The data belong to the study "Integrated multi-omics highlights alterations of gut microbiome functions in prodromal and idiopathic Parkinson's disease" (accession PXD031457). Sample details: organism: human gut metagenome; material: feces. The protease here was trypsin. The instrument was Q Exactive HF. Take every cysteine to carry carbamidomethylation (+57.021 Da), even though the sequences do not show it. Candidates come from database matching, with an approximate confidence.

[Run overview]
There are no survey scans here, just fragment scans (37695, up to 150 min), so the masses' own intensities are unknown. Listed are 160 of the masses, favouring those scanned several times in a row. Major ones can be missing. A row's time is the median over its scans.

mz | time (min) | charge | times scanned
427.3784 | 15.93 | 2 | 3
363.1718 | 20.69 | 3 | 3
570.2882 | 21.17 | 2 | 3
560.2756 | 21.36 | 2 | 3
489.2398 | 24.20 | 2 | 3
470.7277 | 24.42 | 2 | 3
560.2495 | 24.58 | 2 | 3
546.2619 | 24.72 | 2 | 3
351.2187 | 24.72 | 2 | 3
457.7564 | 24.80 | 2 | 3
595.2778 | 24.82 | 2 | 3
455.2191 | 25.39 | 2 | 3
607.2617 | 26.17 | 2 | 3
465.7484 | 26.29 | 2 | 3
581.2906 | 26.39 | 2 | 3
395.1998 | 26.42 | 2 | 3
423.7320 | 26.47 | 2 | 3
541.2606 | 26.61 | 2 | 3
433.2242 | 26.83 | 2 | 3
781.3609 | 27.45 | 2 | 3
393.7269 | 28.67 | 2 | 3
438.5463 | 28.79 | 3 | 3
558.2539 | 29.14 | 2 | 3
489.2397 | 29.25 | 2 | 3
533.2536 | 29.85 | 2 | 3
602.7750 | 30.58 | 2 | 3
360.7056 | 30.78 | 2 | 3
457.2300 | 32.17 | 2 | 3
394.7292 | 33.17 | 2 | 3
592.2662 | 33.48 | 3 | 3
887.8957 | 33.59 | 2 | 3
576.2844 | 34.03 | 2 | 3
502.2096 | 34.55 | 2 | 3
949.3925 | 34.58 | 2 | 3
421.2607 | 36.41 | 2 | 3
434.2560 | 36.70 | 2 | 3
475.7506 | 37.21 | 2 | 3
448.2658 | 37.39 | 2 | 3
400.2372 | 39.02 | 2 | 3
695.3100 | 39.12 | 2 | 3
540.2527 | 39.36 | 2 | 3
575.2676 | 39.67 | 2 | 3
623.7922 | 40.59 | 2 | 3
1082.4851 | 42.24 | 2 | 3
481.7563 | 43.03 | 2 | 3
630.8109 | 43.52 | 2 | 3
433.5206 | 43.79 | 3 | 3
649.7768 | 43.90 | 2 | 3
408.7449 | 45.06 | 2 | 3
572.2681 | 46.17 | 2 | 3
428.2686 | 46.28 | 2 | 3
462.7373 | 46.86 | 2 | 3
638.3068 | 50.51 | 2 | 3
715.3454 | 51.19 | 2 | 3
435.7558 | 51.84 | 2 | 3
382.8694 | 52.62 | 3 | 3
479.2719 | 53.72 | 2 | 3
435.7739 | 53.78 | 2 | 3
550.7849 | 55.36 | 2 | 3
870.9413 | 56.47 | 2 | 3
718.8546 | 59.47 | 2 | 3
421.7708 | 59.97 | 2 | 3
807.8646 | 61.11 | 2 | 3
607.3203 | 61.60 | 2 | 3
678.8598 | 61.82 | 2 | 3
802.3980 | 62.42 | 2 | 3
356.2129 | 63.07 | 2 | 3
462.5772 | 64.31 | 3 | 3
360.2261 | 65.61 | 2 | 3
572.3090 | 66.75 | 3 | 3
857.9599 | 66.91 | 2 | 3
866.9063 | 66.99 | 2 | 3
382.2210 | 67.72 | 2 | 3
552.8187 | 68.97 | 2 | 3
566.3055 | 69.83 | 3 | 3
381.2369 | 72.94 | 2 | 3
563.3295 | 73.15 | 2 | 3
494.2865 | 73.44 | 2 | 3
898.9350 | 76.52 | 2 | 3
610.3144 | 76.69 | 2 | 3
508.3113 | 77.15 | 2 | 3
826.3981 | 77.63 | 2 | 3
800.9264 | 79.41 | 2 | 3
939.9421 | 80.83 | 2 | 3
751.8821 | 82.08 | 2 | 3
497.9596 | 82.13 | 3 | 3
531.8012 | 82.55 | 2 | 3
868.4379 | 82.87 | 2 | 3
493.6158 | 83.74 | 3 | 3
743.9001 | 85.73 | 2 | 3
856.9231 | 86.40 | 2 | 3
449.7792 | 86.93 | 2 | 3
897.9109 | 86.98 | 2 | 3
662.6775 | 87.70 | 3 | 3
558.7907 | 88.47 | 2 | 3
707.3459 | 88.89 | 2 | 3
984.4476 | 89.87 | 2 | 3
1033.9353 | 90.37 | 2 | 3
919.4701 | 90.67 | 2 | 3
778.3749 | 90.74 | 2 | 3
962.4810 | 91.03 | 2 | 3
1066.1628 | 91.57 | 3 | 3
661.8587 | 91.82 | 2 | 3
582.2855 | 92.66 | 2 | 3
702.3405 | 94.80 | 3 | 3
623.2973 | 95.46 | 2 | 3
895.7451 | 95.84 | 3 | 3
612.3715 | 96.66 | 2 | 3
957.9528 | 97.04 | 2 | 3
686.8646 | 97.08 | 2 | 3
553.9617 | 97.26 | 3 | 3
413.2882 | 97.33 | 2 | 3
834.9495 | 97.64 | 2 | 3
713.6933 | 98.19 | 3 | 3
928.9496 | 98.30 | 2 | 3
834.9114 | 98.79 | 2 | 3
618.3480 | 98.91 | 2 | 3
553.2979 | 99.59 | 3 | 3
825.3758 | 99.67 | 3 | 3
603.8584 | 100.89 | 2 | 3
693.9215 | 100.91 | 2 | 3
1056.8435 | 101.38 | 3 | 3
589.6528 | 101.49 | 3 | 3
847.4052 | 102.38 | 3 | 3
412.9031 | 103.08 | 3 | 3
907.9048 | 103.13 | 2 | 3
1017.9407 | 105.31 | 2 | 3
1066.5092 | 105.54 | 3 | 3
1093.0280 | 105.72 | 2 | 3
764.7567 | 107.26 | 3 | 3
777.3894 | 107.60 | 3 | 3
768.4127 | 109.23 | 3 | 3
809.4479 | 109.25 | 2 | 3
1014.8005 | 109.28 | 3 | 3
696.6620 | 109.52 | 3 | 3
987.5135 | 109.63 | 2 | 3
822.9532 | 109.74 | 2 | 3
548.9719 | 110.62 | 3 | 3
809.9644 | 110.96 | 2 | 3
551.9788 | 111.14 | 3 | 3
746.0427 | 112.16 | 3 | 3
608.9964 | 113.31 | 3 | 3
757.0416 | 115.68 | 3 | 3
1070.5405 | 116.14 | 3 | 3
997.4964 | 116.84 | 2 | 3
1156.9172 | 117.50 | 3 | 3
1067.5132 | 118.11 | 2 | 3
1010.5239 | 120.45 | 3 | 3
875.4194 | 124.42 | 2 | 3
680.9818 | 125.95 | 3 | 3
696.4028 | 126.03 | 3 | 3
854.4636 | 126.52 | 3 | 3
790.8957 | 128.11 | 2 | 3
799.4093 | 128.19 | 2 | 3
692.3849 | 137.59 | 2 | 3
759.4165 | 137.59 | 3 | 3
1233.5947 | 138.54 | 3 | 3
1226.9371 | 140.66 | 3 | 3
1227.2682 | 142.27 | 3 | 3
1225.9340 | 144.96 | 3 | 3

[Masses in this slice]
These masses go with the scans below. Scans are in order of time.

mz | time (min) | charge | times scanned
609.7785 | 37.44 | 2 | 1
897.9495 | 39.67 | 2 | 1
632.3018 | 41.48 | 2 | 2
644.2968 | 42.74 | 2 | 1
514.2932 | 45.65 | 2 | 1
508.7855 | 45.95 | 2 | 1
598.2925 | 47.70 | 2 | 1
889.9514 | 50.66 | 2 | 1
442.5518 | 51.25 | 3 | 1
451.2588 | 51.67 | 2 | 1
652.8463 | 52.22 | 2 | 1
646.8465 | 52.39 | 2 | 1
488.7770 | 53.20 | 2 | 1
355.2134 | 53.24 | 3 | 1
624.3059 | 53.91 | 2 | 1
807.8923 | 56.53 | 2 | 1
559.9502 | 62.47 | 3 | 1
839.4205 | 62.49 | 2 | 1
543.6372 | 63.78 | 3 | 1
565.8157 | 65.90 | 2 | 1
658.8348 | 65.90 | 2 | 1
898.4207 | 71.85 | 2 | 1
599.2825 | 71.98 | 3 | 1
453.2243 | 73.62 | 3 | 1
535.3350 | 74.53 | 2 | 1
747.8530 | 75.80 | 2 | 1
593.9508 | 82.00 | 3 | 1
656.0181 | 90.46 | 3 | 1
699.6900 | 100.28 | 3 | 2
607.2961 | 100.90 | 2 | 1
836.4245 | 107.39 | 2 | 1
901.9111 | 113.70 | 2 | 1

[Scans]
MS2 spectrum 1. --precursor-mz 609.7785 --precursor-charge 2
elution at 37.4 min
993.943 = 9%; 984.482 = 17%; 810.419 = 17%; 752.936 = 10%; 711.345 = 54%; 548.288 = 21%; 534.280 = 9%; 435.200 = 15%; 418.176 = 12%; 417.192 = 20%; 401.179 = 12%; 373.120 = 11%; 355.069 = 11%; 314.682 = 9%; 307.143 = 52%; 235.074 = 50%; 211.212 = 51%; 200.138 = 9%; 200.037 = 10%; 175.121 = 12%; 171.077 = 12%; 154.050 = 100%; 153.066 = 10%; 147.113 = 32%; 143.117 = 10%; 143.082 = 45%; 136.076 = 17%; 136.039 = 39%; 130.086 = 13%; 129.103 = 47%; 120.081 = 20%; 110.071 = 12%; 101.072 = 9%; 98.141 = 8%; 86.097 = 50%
Best candidate: SM[Oxidation]SSVYLQCK
Confidence: 0.99
Other candidates: none
Peak identities: 147.113 is y1 | 307.143 is y2 | 435.200 is y3 | 548.288 is y4 | 711.345 is y5 | 810.419 is y6 | 984.482 is y8 | 235.074 is b2 | 129.103 is y1-H2O | 130.086 is y1-NH3 | 417.192 is y3-H2O | 418.176 is y3-NH3 | 171.077 is b2-CH4SO | 86.097 is L/I immonium | 101.072 is Q immonium | 136.076 is Y immonium

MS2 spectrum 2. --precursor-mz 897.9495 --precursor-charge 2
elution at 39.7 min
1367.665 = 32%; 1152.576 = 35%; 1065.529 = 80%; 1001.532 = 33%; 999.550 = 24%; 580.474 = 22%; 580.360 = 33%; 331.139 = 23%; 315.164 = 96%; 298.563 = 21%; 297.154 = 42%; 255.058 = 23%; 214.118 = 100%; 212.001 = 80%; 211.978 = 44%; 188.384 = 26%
Best candidate: VNTISQSPTM[Oxidation]TTAGSGVK
Confidence: 0.90
Other candidates: none
Peak identities: 1065.529 is y11 | 1152.576 is y12 | 1367.665 is y14 | 214.118 is b2 | 315.164 is b3 | 1001.532 is y11-CH4SO | 297.154 is b3-H2O

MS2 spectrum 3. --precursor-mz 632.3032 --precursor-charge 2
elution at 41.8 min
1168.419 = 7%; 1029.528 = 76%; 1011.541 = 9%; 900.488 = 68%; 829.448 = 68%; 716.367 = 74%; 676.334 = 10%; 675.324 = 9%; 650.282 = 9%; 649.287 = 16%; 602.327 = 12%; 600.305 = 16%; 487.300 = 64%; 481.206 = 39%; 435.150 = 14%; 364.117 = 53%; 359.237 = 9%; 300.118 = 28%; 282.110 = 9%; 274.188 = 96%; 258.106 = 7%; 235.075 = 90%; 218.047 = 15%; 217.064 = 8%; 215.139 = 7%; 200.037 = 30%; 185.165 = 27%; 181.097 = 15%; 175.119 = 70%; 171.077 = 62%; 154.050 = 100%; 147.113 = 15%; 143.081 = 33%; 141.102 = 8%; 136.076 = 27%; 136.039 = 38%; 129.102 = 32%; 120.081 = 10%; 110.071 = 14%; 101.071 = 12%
Best candidate: SM[Oxidation]EAINDQALR
Confidence: 0.99
Other candidates: none
Peak identities: 175.119 is y1 | 359.237 is y3 | 487.300 is y4 | 602.327 is y5 | 716.367 is y6 | 829.448 is y7 | 900.488 is y8 | 1029.528 is y9 | 235.075 is b2 | 364.117 is b3 | 435.150 is b4 | 171.077 is b2-CH4SO | 217.064 is b2-H2O | 300.118 is b3-CH4SO | 600.305 is prec-CH4SO(2+) | 101.071 is Q immonium

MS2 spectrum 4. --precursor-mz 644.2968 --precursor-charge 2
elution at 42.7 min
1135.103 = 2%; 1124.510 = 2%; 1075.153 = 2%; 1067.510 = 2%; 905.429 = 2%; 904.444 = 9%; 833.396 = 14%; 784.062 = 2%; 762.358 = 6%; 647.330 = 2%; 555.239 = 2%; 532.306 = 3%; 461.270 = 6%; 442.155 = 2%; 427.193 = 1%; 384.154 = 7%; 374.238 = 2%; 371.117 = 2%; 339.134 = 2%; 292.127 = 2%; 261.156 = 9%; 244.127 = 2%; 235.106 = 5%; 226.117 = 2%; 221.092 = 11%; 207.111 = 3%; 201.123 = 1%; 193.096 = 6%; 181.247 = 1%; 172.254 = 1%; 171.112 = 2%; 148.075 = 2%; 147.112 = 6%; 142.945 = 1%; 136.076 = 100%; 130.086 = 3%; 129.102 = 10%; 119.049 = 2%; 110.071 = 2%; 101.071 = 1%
Best candidate: no confident match

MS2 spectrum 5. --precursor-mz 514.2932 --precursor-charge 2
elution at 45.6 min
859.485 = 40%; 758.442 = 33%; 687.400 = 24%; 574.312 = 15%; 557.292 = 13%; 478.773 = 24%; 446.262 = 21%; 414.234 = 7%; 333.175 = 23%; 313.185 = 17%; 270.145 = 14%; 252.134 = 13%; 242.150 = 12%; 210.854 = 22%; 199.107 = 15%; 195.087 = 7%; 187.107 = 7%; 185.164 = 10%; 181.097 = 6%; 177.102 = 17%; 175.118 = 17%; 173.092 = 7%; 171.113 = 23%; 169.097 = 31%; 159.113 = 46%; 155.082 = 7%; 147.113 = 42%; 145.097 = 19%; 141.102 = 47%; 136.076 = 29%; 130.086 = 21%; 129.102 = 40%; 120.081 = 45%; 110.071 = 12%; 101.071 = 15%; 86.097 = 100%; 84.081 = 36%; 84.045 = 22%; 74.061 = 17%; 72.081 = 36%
Best candidate: APTAIQIGEK
Confidence: 0.99
Other candidates: none
Peak identities: 147.113 is y1 | 333.175 is y3 | 446.262 is y4 | 574.312 is y5 | 687.400 is y6 | 758.442 is y7 | 859.485 is y8 | 478.773 is y9(2+) | 169.097 is b2 | 270.145 is b3 | 129.102 is y1-H2O | 130.086 is y1-NH3 | 557.292 is y5-NH3 | 252.134 is b3-H2O | 141.102 is a2 | 242.150 is a3 | 145.097 is int(TA-CO) | 155.082 is int(TA-H2O) | 171.113 is int(IG) | 173.092 is int(TA) | 181.097 is int(PT-H2O) | 199.107 is int(PT) | 313.185 is int(AIQ) | 414.234 is int(TAIQ) | 74.061 is T immonium | 84.045 is E-H2O immonium | 84.081 is K-NH3 immonium | 86.097 is L/I immonium | 101.071 is Q immonium

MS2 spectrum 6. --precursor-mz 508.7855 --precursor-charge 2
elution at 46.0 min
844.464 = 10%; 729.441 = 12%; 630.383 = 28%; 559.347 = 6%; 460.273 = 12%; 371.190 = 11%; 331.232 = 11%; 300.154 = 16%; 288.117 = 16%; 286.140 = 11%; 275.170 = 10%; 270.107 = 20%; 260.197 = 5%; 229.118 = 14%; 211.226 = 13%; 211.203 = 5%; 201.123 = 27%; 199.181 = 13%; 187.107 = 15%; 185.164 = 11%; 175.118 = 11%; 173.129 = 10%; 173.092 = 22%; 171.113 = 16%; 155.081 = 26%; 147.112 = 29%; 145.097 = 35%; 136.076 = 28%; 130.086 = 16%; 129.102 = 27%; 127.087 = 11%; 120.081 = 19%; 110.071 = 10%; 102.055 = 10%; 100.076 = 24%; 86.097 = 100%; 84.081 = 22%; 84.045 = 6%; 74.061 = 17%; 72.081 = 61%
Best candidate: ATDVAVEAIK
Confidence: 0.99
Other candidates: none
Peak identities: 147.112 is y1 | 260.197 is y2 | 331.232 is y3 | 460.273 is y4 | 559.347 is y5 | 630.383 is y6 | 729.441 is y7 | 844.464 is y8 | 173.092 is b2 | 288.117 is b3 | 129.102 is y1-H2O | 130.086 is y1-NH3 | 155.081 is b2-H2O | 270.107 is b3-H2O | 145.097 is a2 | 171.113 is int(VA) | 201.123 is int(VE-CO) | 229.118 is int(VE) | 286.140 is int(DVA) | 300.154 is int(AVE) | 371.190 is int(AVEA) | 72.081 is V immonium | 74.061 is T immonium | 84.045 is E-H2O immonium | 84.081 is K-NH3 immonium | 86.097 is L/I immonium | 102.055 is E immonium

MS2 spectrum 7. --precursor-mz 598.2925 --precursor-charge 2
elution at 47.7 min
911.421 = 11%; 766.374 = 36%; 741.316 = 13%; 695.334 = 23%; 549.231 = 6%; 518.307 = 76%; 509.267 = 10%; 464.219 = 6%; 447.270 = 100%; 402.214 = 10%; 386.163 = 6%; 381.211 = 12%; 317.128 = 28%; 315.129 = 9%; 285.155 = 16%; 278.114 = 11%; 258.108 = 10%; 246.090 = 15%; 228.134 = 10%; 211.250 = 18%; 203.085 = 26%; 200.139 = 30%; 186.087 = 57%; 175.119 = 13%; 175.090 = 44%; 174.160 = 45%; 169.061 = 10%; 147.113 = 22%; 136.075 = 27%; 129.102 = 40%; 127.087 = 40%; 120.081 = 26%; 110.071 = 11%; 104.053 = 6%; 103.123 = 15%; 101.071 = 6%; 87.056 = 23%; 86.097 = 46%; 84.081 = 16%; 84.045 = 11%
Best candidate: ANVAVYNMEGK
Confidence: 0.99
Other candidates: none
Peak identities: 147.113 is y1 | 464.219 is y4 | 741.316 is y6 | 911.421 is y8 | 186.087 is b2 | 285.155 is b3 | 129.102 is y1-H2O | 169.061 is b2-NH3 | 84.045 is E-H2O immonium | 84.081 is K-NH3 immonium | 87.056 is N immonium | 104.053 is M immonium | 136.075 is Y immonium

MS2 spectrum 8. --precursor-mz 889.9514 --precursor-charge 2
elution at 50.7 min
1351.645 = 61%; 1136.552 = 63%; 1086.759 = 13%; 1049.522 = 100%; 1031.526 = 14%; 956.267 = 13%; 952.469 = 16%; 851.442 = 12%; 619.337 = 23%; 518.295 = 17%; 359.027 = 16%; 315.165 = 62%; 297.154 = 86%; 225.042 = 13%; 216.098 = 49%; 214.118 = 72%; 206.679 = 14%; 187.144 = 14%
Against scan 2, this peptide measures about 16.00 Da lighter. Recurring here: scan 2's b2 and b3. Shifted by that mass: that scan's y11 to 1049.522, y14 to 1351.645.
Best candidate: VNTISQSPTMTTAGSGVK
Confidence: 0.99
Other candidates: none
Peak identities: 518.295 is y6 | 619.337 is y7 | 952.469 is y10 | 1049.522 is y11 | 1136.552 is y12 | 1351.645 is y14 | 214.118 is b2 | 315.165 is b3 | 1031.526 is y11-H2O | 297.154 is b3-H2O | 216.098 is int(NT)

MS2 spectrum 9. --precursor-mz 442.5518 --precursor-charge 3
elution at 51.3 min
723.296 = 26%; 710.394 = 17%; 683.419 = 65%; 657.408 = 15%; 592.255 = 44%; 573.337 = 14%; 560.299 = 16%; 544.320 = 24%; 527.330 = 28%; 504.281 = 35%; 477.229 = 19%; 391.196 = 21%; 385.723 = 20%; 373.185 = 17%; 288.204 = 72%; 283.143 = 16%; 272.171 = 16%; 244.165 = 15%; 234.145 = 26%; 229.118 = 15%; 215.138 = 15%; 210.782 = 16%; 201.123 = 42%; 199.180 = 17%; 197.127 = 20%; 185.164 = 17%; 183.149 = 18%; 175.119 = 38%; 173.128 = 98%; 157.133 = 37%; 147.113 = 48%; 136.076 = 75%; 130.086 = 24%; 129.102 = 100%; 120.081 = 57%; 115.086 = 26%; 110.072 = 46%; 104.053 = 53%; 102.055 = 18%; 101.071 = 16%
Best candidate: DKFIVMDENSK
Confidence: 0.99
Other candidates: none
Peak identities: 147.113 is y1 | 234.145 is y2 | 477.229 is y4 | 592.255 is y5 | 723.296 is y6 | 391.196 is b3 | 504.281 is b4 | 129.102 is y1-H2O | 130.086 is y1-NH3 | 373.185 is b3-H2O | 102.055 is E immonium | 104.053 is M immonium | 120.081 is F immonium

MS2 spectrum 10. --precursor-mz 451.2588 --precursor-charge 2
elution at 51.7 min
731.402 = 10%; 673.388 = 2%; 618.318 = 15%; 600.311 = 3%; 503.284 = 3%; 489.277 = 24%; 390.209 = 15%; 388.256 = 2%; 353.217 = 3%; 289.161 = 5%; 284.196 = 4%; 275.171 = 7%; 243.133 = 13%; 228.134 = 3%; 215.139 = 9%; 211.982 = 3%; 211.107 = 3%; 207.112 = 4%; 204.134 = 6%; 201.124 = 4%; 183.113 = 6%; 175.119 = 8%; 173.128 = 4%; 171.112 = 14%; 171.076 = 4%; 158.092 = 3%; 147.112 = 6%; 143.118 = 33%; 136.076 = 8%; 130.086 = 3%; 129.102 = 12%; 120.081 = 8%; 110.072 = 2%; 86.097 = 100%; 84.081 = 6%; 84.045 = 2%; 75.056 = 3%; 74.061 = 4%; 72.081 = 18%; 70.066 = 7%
Best candidate: AVLEVTGGR
Confidence: 0.85
Other candidates: something else (confidence 0.15)
Peak identities: 175.119 is y1 | 289.161 is y3 | 390.209 is y4 | 489.277 is y5 | 618.318 is y6 | 731.402 is y7 | 171.112 is b2 | 284.196 is b3 | 158.092 is y1-NH3 | 600.311 is y6-H2O | 143.118 is a2 | 173.128 is int(VT-CO) | 183.113 is int(VT-H2O) | 201.124 is int(VT) | 215.139 is int(LE-CO) | 243.133 is int(LE) | 72.081 is V immonium | 74.061 is T immonium | 84.045 is E-H2O immonium | 86.097 is L/I immonium

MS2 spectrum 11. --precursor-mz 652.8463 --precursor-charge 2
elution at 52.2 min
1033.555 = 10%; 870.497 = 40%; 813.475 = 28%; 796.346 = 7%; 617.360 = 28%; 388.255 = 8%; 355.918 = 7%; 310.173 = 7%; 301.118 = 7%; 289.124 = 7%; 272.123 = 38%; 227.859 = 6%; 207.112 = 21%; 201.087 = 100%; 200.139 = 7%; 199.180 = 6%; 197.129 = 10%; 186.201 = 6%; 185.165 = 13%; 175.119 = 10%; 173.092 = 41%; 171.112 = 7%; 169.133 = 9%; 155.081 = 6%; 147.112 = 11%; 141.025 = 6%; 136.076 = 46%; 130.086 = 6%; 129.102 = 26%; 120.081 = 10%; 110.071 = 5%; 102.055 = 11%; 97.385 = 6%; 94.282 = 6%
Best candidate: AEAYGPVTQGIAK
Confidence: 0.99
Other candidates: none
Peak identities: 147.112 is y1 | 388.255 is y4 | 617.360 is y6 | 813.475 is y8 | 870.497 is y9 | 1033.555 is y10 | 201.087 is b2 | 272.123 is b3 | 129.102 is y1-H2O | 130.086 is y1-NH3 | 200.139 is y2-H2O | 173.092 is a2 | 155.081 is int(GP) | 169.133 is int(PV-CO) | 171.112 is int(GI) | 197.129 is int(PV) | 102.055 is E immonium | 136.076 is Y immonium

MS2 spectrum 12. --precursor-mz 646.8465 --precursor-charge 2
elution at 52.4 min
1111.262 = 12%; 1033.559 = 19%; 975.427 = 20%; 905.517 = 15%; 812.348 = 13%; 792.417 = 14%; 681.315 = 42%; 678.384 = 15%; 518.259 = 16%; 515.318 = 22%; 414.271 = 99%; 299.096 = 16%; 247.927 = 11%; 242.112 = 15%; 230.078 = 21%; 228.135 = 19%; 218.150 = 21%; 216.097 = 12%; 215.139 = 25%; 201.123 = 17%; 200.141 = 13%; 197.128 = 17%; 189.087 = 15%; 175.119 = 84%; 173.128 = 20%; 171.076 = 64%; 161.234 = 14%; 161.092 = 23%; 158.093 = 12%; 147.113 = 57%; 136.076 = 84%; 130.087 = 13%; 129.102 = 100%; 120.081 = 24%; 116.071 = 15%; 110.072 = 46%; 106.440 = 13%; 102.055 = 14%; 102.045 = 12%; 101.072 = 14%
Best candidate: TSAGAINYTPVAK
Confidence: 0.50
Other candidates: TSAGALNYTPVAK (confidence 0.50)
The I/L forms fit the peaks equally well.
Peak identities for the leading candidate: 147.113 is y1 | 218.150 is y2 | 414.271 is y4 | 515.318 is y5 | 678.384 is y6 | 792.417 is y7 | 905.517 is y8 | 1033.559 is y10 | 189.087 is b2 | 129.102 is y1-H2O | 130.087 is y1-NH3 | 200.141 is y2-H2O | 201.123 is y2-NH3 | 171.076 is b2-H2O | 242.112 is b3-H2O | 161.092 is a2 | 197.128 is int(PV) | 216.097 is int(SAG) | 228.135 is int(IN) | 136.076 is Y immonium

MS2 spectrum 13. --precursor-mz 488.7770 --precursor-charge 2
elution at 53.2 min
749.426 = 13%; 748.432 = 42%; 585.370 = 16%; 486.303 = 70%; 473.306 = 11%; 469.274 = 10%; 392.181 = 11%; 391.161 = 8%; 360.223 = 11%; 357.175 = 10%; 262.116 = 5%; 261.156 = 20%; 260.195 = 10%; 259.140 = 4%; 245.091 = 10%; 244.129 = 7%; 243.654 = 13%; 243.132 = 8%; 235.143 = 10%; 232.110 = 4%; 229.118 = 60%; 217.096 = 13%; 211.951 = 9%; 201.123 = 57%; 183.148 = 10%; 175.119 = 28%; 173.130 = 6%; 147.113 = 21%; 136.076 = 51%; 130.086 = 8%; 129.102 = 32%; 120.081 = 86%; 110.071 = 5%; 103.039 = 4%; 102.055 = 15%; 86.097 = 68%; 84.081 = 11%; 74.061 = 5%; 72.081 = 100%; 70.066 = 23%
Best candidate: VEYVPITR
Confidence: 0.95
Other candidates: none
Peak identities: 175.119 is y1 | 486.303 is y4 | 243.654 is y4(2+) | 585.370 is y5 | 748.432 is y6 | 229.118 is b2 | 392.181 is b3 | 259.140 is y2-NH3 | 469.274 is y4-NH3 | 235.143 is y4-NH3(2+) | 201.123 is a2 | 70.066 is P immonium | 72.081 is V immonium | 74.061 is T immonium | 86.097 is L/I immonium | 102.055 is E immonium | 136.076 is Y immonium

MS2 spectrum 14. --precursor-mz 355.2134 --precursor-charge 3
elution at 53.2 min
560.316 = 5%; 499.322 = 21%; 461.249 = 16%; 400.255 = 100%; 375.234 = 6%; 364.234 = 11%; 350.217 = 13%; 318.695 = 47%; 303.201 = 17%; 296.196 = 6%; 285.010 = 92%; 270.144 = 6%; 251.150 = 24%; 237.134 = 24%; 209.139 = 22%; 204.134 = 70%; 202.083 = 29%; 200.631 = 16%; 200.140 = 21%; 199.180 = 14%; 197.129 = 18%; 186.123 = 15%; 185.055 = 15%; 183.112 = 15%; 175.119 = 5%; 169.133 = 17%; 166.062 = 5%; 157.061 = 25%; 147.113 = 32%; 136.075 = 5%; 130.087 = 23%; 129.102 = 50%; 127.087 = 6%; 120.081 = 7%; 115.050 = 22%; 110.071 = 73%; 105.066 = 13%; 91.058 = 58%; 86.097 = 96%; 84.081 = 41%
Best candidate: SNIIHVPVGK
Confidence: 0.99
Other candidates: none
Peak identities: 147.113 is y1 | 204.134 is y2 | 303.201 is y3 | 400.255 is y4 | 200.631 is y4(2+) | 499.322 is y5 | 318.695 is y6(2+) | 375.234 is y7(2+) | 202.083 is b2 | 129.102 is y1-H2O | 130.087 is y1-NH3 | 186.123 is y2-H2O | 185.055 is b2-NH3 | 169.133 is int(VP-CO) | 197.129 is int(VP) | 209.139 is int(HV-CO) | 237.134 is int(HV) | 251.150 is int(IH) | 296.196 is int(VPV) | 350.217 is int(IHV) | 364.234 is int(IIH) | 84.081 is K-NH3 immonium | 86.097 is L/I immonium | 110.071 is H immonium

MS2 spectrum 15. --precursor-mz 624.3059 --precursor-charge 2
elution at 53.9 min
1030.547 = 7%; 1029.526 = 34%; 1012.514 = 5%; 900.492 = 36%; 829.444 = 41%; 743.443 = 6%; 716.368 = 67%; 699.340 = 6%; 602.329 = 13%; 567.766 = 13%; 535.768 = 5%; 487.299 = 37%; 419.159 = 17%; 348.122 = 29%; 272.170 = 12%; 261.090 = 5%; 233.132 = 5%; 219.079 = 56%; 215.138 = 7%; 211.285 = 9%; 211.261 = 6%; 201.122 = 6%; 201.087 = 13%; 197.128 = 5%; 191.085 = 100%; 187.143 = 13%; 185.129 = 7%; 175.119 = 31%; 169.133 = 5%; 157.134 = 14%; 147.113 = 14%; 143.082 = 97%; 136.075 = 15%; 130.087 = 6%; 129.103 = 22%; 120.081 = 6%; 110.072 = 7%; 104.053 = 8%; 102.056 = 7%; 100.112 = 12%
Against scan 3, this peptide measures about 15.99 Da lighter. Shared peaks include scan 3's y1, y4, y5, y6, y7, y8 and y9. Shifted by that mass: scan 3's b2 to 219.079, b3 to 348.122, b4 to 419.159.
Best candidate: SMEAINDQALR
Confidence: 0.99
Other candidates: none
Peak identities: 175.119 is y1 | 487.299 is y4 | 602.329 is y5 | 716.368 is y6 | 829.444 is y7 | 900.492 is y8 | 1029.526 is y9 | 219.079 is b2 | 348.122 is b3 | 419.159 is b4 | 699.340 is y6-NH3 | 1012.514 is y9-NH3 | 191.085 is a2 | 157.134 is int(AI-CO) | 185.129 is int(AI) | 201.087 is int(EA) | 261.090 is int(ME) | 102.056 is E immonium | 104.053 is M immonium

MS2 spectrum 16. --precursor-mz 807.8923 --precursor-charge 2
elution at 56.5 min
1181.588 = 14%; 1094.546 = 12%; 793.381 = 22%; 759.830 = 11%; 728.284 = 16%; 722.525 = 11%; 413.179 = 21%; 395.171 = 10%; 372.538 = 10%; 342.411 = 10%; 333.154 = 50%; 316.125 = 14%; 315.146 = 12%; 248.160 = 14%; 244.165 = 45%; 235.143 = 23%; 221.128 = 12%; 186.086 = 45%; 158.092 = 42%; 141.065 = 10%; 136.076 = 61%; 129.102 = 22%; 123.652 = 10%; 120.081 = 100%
Best candidate: NAFTSTTVTGNNYPK
Confidence: 0.90
Other candidates: none
Peak identities: 244.165 is y2 | 793.381 is y7 | 1094.546 is y10 | 186.086 is b2 | 333.154 is b3 | 129.102 is y1-H2O | 315.146 is b3-H2O | 316.125 is b3-NH3 | 158.092 is a2 | 120.081 is F immonium | 136.076 is Y immonium

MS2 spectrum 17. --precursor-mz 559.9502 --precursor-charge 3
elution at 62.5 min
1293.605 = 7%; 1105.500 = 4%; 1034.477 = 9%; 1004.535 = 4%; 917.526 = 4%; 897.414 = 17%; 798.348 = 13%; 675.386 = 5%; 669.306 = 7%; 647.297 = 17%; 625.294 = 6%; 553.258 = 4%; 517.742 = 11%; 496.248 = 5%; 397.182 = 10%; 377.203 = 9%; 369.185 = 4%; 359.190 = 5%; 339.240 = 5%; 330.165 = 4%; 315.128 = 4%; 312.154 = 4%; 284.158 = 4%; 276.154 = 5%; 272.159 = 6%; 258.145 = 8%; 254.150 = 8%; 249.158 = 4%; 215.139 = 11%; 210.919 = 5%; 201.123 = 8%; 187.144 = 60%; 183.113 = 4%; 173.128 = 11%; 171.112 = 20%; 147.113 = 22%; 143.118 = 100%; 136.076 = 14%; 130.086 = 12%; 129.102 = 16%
Best candidate: GITISTAHVEYETEK
Confidence: 0.99
Other candidates: none
Peak identities: 147.113 is y1 | 276.154 is y2 | 377.203 is y3 | 669.306 is y5 | 798.348 is y6 | 897.414 is y7 | 1034.477 is y8 | 517.742 is y8(2+) | 1105.500 is y9 | 553.258 is y9(2+) | 1293.605 is y11 | 647.297 is y11(2+) | 171.112 is b2 | 272.159 is b3 | 129.102 is y1-H2O | 130.086 is y1-NH3 | 258.145 is y2-H2O | 359.190 is y3-H2O | 254.150 is b3-H2O | 143.118 is a2 | 173.128 is int(IS-CO) | 183.113 is int(IS-H2O) | 187.144 is int(IT-CO) | 201.123 is int(IS) | 215.139 is int(IT) | 397.182 is int(STAH) | 136.076 is Y immonium

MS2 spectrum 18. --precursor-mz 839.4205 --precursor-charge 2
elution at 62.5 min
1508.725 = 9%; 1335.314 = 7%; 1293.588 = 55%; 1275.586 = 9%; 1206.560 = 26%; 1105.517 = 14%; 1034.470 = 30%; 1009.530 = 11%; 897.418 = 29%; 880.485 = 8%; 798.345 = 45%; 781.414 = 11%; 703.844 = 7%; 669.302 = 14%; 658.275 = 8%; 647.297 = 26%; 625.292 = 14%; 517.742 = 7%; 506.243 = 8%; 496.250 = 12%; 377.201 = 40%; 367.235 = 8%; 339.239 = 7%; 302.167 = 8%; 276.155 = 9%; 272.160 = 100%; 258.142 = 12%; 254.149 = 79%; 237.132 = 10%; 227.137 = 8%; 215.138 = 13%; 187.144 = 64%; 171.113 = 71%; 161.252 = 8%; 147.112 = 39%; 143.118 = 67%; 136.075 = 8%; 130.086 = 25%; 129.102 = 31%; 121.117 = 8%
The same neutral mass as scan 17, in a different charge state and at about the same time. Recurring here: scan 17's y5, y6, y7, y8, y8(2+), y9, y11 and y11(2+).
Best candidate: GITISTAHVEYETEK
Confidence: 0.99
Other candidates: none
Peak identities: 147.112 is y1 | 276.155 is y2 | 377.201 is y3 | 506.243 is y4 | 669.302 is y5 | 798.345 is y6 | 897.418 is y7 | 1034.470 is y8 | 517.742 is y8(2+) | 1105.517 is y9 | 1206.560 is y10 | 1293.588 is y11 | 647.297 is y11(2+) | 703.844 is y12(2+) | 171.113 is b2 | 272.160 is b3 | 781.414 is b8 | 880.485 is b9 | 1009.530 is b10 | 129.102 is y1-H2O | 130.086 is y1-NH3 | 258.142 is y2-H2O | 1275.586 is y11-H2O | 254.149 is b3-H2O | 367.235 is b4-H2O | 143.118 is a2 | 187.144 is int(IT-CO) | 215.138 is int(IT) | 237.132 is int(HV) | 302.167 is int(TIS) | 136.075 is Y immonium

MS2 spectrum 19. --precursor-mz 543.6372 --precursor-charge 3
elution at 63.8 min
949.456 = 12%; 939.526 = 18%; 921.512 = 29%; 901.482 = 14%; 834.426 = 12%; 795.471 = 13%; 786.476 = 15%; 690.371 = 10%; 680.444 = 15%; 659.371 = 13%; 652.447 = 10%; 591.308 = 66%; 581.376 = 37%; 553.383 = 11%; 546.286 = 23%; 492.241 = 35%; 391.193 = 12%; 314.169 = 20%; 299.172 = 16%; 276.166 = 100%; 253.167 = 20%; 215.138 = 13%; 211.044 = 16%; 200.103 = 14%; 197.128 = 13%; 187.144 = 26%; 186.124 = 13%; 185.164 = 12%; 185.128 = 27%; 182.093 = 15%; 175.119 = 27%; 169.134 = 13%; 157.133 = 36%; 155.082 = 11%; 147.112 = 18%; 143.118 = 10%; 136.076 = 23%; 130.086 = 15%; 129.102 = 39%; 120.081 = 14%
Best candidate: IRPTLVDGSVVTDTR
Confidence: 0.99
Other candidates: none
Peak identities: 175.119 is y1 | 276.166 is y2 | 391.193 is y3 | 492.241 is y4 | 591.308 is y5 | 690.371 is y6 | 834.426 is y8 | 949.456 is y9 | 581.376 is b5 | 680.444 is b6 | 795.471 is b7 | 939.526 is b9 | 253.167 is b2-NH3 | 921.512 is b9-H2O | 553.383 is a5 | 652.447 is a6 | 187.144 is int(TL-CO) | 197.128 is int(TL-H2O) | 215.138 is int(TL)

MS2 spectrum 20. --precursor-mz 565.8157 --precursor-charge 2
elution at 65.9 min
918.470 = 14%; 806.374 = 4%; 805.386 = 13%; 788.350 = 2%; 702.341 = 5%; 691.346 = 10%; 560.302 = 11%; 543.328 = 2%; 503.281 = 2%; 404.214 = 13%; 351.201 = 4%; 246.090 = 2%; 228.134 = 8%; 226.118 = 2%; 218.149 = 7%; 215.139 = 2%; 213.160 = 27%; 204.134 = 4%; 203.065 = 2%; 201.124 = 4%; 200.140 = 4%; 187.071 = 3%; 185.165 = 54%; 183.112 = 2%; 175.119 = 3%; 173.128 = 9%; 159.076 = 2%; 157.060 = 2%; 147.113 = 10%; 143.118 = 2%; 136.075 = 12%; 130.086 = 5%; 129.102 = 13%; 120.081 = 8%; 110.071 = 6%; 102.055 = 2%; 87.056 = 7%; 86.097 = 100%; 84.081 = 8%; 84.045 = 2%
Best candidate: IVINMGVGEAK
Confidence: 0.99
Other candidates: none
Peak identities: 147.113 is y1 | 218.149 is y2 | 404.214 is y4 | 503.281 is y5 | 560.302 is y6 | 691.346 is y7 | 805.386 is y8 | 918.470 is y9 | 213.160 is b2 | 129.102 is y1-H2O | 130.086 is y1-NH3 | 200.140 is y2-H2O | 201.124 is y2-NH3 | 185.165 is a2 | 159.076 is int(GE-CO) | 187.071 is int(GE) | 228.134 is int(IN) | 246.090 is int(NM) | 84.045 is E-H2O immonium | 84.081 is K-NH3 immonium | 86.097 is L/I immonium | 87.056 is N immonium | 102.055 is E immonium

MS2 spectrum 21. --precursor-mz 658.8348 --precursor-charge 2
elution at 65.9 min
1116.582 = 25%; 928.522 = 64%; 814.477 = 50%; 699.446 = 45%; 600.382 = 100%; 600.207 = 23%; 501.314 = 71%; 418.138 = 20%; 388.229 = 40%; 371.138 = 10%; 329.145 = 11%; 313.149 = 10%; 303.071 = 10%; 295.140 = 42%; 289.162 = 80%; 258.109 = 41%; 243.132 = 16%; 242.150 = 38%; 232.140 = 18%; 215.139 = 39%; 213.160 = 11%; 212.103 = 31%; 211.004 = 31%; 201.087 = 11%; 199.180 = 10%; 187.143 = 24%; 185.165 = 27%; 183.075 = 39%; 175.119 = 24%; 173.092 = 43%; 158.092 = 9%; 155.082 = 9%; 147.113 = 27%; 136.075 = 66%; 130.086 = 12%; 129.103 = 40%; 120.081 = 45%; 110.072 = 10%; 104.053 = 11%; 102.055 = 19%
Best candidate: EAGMNDVVLVGGR
Confidence: 0.99
Other candidates: none
Peak identities: 175.119 is y1 | 232.140 is y2 | 289.162 is y3 | 388.229 is y4 | 501.314 is y5 | 600.382 is y6 | 699.446 is y7 | 814.477 is y8 | 928.522 is y9 | 1116.582 is y11 | 201.087 is b2 | 258.109 is b3 | 158.092 is y1-NH3 | 183.075 is b2-H2O | 371.138 is b4-H2O | 600.207 is b6-H2O | 102.055 is a1 | 173.092 is a2 | 185.165 is int(VL-CO) | 213.160 is int(VL) | 329.145 is int(NDV) | 418.138 is int(GMND) | 104.053 is M immonium

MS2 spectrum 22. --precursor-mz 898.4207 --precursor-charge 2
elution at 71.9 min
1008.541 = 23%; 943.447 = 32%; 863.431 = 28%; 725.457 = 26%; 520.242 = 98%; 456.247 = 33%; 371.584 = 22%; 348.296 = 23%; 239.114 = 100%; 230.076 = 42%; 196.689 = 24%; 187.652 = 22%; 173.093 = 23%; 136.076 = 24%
Best candidate: THNQGVFDIYTPEM[Oxidation]K
Confidence: 0.60
Other candidates: something else (confidence 0.40)
Peak identities: 520.242 is y4 | 239.114 is b2 | 456.247 is y4-CH4SO | 136.076 is Y immonium

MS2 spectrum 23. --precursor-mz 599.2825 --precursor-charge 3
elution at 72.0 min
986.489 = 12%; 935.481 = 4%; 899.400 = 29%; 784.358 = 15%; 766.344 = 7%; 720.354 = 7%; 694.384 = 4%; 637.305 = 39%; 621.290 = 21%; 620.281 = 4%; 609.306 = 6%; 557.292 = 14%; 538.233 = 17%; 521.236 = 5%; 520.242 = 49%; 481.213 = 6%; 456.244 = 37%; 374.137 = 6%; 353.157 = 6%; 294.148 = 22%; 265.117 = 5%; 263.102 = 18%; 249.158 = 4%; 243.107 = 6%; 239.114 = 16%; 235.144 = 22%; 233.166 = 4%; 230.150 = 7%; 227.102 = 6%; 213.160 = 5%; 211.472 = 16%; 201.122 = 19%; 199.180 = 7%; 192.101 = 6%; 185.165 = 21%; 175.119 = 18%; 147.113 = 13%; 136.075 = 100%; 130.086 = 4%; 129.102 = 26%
Best candidate: THNQGVFDIYTPEM[Oxidation]K
Confidence: 0.99
Other candidates: none
Peak identities: 147.113 is y1 | 294.148 is y2 | 520.242 is y4 | 621.290 is y5 | 239.114 is b2 | 353.157 is b3 | 481.213 is b4 | 538.233 is b5 | 637.305 is b6 | 899.400 is b8 | 129.102 is y1-H2O | 130.086 is y1-NH3 | 230.150 is y2-CH4SO | 456.244 is y4-CH4SO | 557.292 is y5-CH4SO | 720.354 is y6-CH4SO | 766.344 is y6-H2O | 620.281 is b6-NH3 | 609.306 is a6 | 227.102 is int(PE) | 243.107 is int(NQ) | 263.102 is int(FD) | 265.117 is int(YT) | 374.137 is int(PEM[Oxidation]) | 136.075 is Y immonium

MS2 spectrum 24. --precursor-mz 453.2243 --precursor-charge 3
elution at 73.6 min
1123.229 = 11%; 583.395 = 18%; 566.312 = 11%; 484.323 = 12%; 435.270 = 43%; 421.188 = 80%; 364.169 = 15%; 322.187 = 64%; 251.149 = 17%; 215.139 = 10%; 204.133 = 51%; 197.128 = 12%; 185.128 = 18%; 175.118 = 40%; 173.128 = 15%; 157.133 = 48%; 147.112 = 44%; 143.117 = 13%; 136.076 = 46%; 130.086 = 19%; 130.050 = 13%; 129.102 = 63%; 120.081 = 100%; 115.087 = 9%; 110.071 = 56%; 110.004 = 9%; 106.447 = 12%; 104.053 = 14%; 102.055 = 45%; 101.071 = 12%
Best candidate: ALHLMEELGCGK
Confidence: 0.99
Other candidates: none
Peak identities: 147.112 is y1 | 204.133 is y2 | 364.169 is y3 | 421.188 is y4 | 185.128 is b2 | 322.187 is b3 | 435.270 is b4 | 566.312 is b5 | 129.102 is y1-H2O | 130.086 is y1-NH3 | 157.133 is a2 | 251.149 is int(LH) | 102.055 is E immonium | 104.053 is M immonium | 110.071 is H immonium

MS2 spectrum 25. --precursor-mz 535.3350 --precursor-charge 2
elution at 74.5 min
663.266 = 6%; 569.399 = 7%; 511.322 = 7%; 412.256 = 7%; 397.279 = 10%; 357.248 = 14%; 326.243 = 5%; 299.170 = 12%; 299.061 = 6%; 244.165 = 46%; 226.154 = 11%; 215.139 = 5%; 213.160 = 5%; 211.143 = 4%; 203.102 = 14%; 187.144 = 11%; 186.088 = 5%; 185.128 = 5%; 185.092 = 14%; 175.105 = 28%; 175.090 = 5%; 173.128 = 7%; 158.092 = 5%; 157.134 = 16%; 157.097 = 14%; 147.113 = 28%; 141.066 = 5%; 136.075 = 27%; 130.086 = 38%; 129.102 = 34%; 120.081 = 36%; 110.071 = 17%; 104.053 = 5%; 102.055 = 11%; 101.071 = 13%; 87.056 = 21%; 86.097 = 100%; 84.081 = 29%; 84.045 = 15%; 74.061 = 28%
Best candidate: TTNAILVLPK
Confidence: 0.99
Other candidates: none
Peak identities: 147.113 is y1 | 244.165 is y2 | 357.248 is y3 | 569.399 is y5 | 203.102 is b2 | 129.102 is y1-H2O | 130.086 is y1-NH3 | 226.154 is y2-H2O | 185.092 is b2-H2O | 74.061 is a1 | 175.105 is a2 | 157.134 is int(AI-CO) | 158.092 is int(NA-CO) | 185.128 is int(AI) | 186.088 is int(NA) | 211.143 is int(LP) | 213.160 is int(LV) | 299.170 is int(NAI) | 326.243 is int(ILV) | 397.279 is int(AILV) | 412.256 is int(NAIL) | 84.081 is K-NH3 immonium | 86.097 is L/I immonium | 87.056 is N immonium

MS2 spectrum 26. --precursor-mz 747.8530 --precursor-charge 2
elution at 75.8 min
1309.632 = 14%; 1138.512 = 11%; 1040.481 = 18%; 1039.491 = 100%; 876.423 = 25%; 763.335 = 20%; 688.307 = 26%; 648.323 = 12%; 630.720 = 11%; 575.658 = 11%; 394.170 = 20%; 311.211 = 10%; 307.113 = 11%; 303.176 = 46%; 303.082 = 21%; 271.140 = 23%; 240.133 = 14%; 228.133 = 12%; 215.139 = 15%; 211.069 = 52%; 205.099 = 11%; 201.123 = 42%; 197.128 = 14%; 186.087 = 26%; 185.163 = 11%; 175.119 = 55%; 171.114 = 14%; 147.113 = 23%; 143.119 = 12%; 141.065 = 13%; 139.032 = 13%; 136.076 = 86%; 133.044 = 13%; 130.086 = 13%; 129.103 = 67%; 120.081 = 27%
Best candidate: GQNGVYIDVMDGAR
Confidence: 0.95
Other candidates: none
Peak identities: 175.119 is y1 | 303.176 is y3 | 648.323 is y6 | 763.335 is y7 | 876.423 is y8 | 1039.491 is y9 | 1309.632 is y12 | 186.087 is b2 | 271.140 is int(NGV) | 136.076 is Y immonium

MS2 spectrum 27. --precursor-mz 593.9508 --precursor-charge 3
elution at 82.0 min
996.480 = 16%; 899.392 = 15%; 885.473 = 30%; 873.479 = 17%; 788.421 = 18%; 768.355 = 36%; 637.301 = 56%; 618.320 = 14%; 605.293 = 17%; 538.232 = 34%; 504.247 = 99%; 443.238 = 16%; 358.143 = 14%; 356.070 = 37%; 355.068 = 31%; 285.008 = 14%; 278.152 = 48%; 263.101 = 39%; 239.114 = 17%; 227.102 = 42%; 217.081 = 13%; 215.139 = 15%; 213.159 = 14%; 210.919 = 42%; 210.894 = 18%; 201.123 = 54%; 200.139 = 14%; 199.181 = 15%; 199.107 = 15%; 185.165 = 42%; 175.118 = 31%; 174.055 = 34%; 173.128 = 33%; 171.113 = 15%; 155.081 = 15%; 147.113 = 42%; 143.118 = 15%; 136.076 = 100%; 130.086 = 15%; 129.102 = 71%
Compared with scan 23, this peptide measures about 16.00 Da lighter. The peaks in common include scan 23's b2, b5, b6, b8 and y1. Shifted by that mass: scan 23's y2 to 278.152, y4 to 504.247, y5 to 605.293.
Best candidate: THNQGVFDIYTPEMK
Confidence: 0.99
Other candidates: none
Peak identities: 147.113 is y1 | 278.152 is y2 | 504.247 is y4 | 605.293 is y5 | 768.355 is y6 | 996.480 is y8 | 239.114 is b2 | 538.232 is b5 | 637.301 is b6 | 899.392 is b8 | 129.102 is y1-H2O | 130.086 is y1-NH3 | 171.113 is int(TP-CO) | 199.107 is int(TP) | 227.102 is int(PE) | 263.101 is int(FD) | 358.143 is int(PEM) | 136.076 is Y immonium

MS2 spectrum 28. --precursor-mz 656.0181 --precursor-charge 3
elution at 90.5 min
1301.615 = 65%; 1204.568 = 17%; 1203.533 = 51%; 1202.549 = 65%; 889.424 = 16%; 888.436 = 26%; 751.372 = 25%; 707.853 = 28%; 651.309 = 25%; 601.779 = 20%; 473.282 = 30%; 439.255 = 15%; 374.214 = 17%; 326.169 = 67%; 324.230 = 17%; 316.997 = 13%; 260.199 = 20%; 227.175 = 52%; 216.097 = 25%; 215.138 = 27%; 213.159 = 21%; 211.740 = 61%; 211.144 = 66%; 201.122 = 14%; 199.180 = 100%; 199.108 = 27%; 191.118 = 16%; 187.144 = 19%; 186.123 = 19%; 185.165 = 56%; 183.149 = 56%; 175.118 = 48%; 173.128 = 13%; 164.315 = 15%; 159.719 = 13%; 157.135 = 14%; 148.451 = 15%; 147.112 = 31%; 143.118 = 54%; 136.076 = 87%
Best candidate: ILDPLIVGQEHYDVAQR
Confidence: 0.99
Other candidates: none
Peak identities: 175.118 is y1 | 374.214 is y3 | 473.282 is y4 | 751.372 is y6 | 888.436 is y7 | 1202.549 is y10 | 601.779 is y10(2+) | 1301.615 is y11 | 651.309 is y11(2+) | 707.853 is y12(2+) | 227.175 is b2 | 439.255 is b4 | 199.180 is a2 | 183.149 is int(PL-CO) | 185.165 is int(IV-CO) | 211.144 is int(PL) | 213.159 is int(IV) | 324.230 is int(PLI) | 326.169 is int(LDP) | 136.076 is Y immonium

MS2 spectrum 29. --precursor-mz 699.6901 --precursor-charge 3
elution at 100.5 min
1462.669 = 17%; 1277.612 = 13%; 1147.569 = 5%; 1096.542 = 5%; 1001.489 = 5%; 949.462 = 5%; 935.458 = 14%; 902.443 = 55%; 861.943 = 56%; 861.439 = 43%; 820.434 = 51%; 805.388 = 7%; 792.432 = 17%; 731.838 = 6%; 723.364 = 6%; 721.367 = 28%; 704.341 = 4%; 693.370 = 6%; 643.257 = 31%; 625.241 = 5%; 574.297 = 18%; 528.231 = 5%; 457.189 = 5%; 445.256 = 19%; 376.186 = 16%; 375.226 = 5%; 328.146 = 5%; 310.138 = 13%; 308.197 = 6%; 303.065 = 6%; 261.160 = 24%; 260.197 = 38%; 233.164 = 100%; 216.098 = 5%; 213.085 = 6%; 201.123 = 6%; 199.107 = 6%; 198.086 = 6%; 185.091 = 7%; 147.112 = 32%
Best candidate: unassigned

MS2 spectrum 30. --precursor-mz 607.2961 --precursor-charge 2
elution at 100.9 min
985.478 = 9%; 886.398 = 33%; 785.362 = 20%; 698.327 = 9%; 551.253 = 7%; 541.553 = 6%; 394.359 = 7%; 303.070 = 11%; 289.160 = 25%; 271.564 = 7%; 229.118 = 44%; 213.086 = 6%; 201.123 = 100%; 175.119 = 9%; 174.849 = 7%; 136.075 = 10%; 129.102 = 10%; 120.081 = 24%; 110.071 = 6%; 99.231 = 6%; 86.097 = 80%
Best candidate: DIVTSFFDNR
Confidence: 0.99
Other candidates: none
Peak identities: 175.119 is y1 | 289.160 is y2 | 551.253 is y4 | 698.327 is y5 | 785.362 is y6 | 886.398 is y7 | 985.478 is y8 | 229.118 is b2 | 201.123 is a2 | 86.097 is L/I immonium | 120.081 is F immonium

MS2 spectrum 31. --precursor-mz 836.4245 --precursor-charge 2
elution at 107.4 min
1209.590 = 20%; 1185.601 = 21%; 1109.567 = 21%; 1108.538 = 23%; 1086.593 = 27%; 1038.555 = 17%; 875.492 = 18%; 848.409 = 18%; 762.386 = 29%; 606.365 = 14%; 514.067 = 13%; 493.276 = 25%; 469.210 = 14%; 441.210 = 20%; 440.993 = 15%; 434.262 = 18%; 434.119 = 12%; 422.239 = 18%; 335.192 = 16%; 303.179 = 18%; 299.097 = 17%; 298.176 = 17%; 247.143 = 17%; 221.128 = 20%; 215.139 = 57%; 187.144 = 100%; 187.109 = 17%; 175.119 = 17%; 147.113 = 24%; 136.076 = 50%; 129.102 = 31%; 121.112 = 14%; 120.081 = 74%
Best candidate: TLTFTCDNILAFGAK
Confidence: 0.99
Other candidates: none
Peak identities: 147.113 is y1 | 422.239 is y4 | 493.276 is y5 | 606.365 is y6 | 1108.538 is y10 | 1209.590 is y11 | 215.139 is b2 | 129.102 is y1-H2O | 298.176 is b3-H2O | 187.144 is a2 | 120.081 is F immonium

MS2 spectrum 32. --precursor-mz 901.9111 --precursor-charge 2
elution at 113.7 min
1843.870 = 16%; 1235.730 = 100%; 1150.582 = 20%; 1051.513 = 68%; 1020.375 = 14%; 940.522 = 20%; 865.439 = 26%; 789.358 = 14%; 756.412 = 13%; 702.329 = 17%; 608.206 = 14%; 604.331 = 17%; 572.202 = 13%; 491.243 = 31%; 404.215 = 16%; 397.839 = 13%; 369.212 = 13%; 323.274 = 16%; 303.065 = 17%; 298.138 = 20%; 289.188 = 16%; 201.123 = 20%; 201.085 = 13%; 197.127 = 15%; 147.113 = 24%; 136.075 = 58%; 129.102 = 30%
Best candidate: NNM[Oxidation]NYVWNFLSDAAK
Confidence: 0.99
Other candidates: none
Peak identities: 147.113 is y1 | 289.188 is y3 | 404.215 is y4 | 491.243 is y5 | 604.331 is y6 | 865.439 is y8 | 1051.513 is y9 | 1150.582 is y10 | 129.102 is y1-H2O | 201.123 is y2-NH3 | 136.075 is Y immonium

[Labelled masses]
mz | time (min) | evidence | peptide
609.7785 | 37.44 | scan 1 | SM[Oxidation]SSVYLQCK
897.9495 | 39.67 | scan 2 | VNTISQSPTM[Oxidation]TTAGSGVK
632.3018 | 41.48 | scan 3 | SM[Oxidation]EAINDQALR
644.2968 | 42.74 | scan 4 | unknown
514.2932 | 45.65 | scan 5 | APTAIQIGEK
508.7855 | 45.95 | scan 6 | ATDVAVEAIK
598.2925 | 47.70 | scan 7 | ANVAVYNMEGK
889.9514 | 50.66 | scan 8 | VNTISQSPTMTTAGSGVK
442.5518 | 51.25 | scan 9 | DKFIVMDENSK
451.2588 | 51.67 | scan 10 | AVLEVTGGR
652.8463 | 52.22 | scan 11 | AEAYGPVTQGIAK
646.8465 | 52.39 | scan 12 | TSAGAINYTPVAK (I or L uncertain)
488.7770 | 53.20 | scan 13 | VEYVPITR
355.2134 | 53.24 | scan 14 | SNIIHVPVGK
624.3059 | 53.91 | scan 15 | SMEAINDQALR
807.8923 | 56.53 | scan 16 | NAFTSTTVTGNNYPK
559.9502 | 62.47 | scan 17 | GITISTAHVEYETEK
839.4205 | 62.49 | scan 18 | GITISTAHVEYETEK
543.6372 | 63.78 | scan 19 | IRPTLVDGSVVTDTR
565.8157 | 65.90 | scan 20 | IVINMGVGEAK
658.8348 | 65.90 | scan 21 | EAGMNDVVLVGGR
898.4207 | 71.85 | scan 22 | THNQGVFDIYTPEM[Oxidation]K (uncertain)
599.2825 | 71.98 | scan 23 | THNQGVFDIYTPEM[Oxidation]K
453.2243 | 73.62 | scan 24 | ALHLMEELGCGK
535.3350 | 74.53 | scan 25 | TTNAILVLPK
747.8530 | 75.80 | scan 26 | GQNGVYIDVMDGAR
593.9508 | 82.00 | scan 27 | THNQGVFDIYTPEMK
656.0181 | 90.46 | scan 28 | ILDPLIVGQEHYDVAQR
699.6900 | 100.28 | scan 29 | unknown
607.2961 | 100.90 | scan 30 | DIVTSFFDNR
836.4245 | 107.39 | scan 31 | TLTFTCDNILAFGAK
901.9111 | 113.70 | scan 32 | NNM[Oxidation]NYVWNFLSDAAK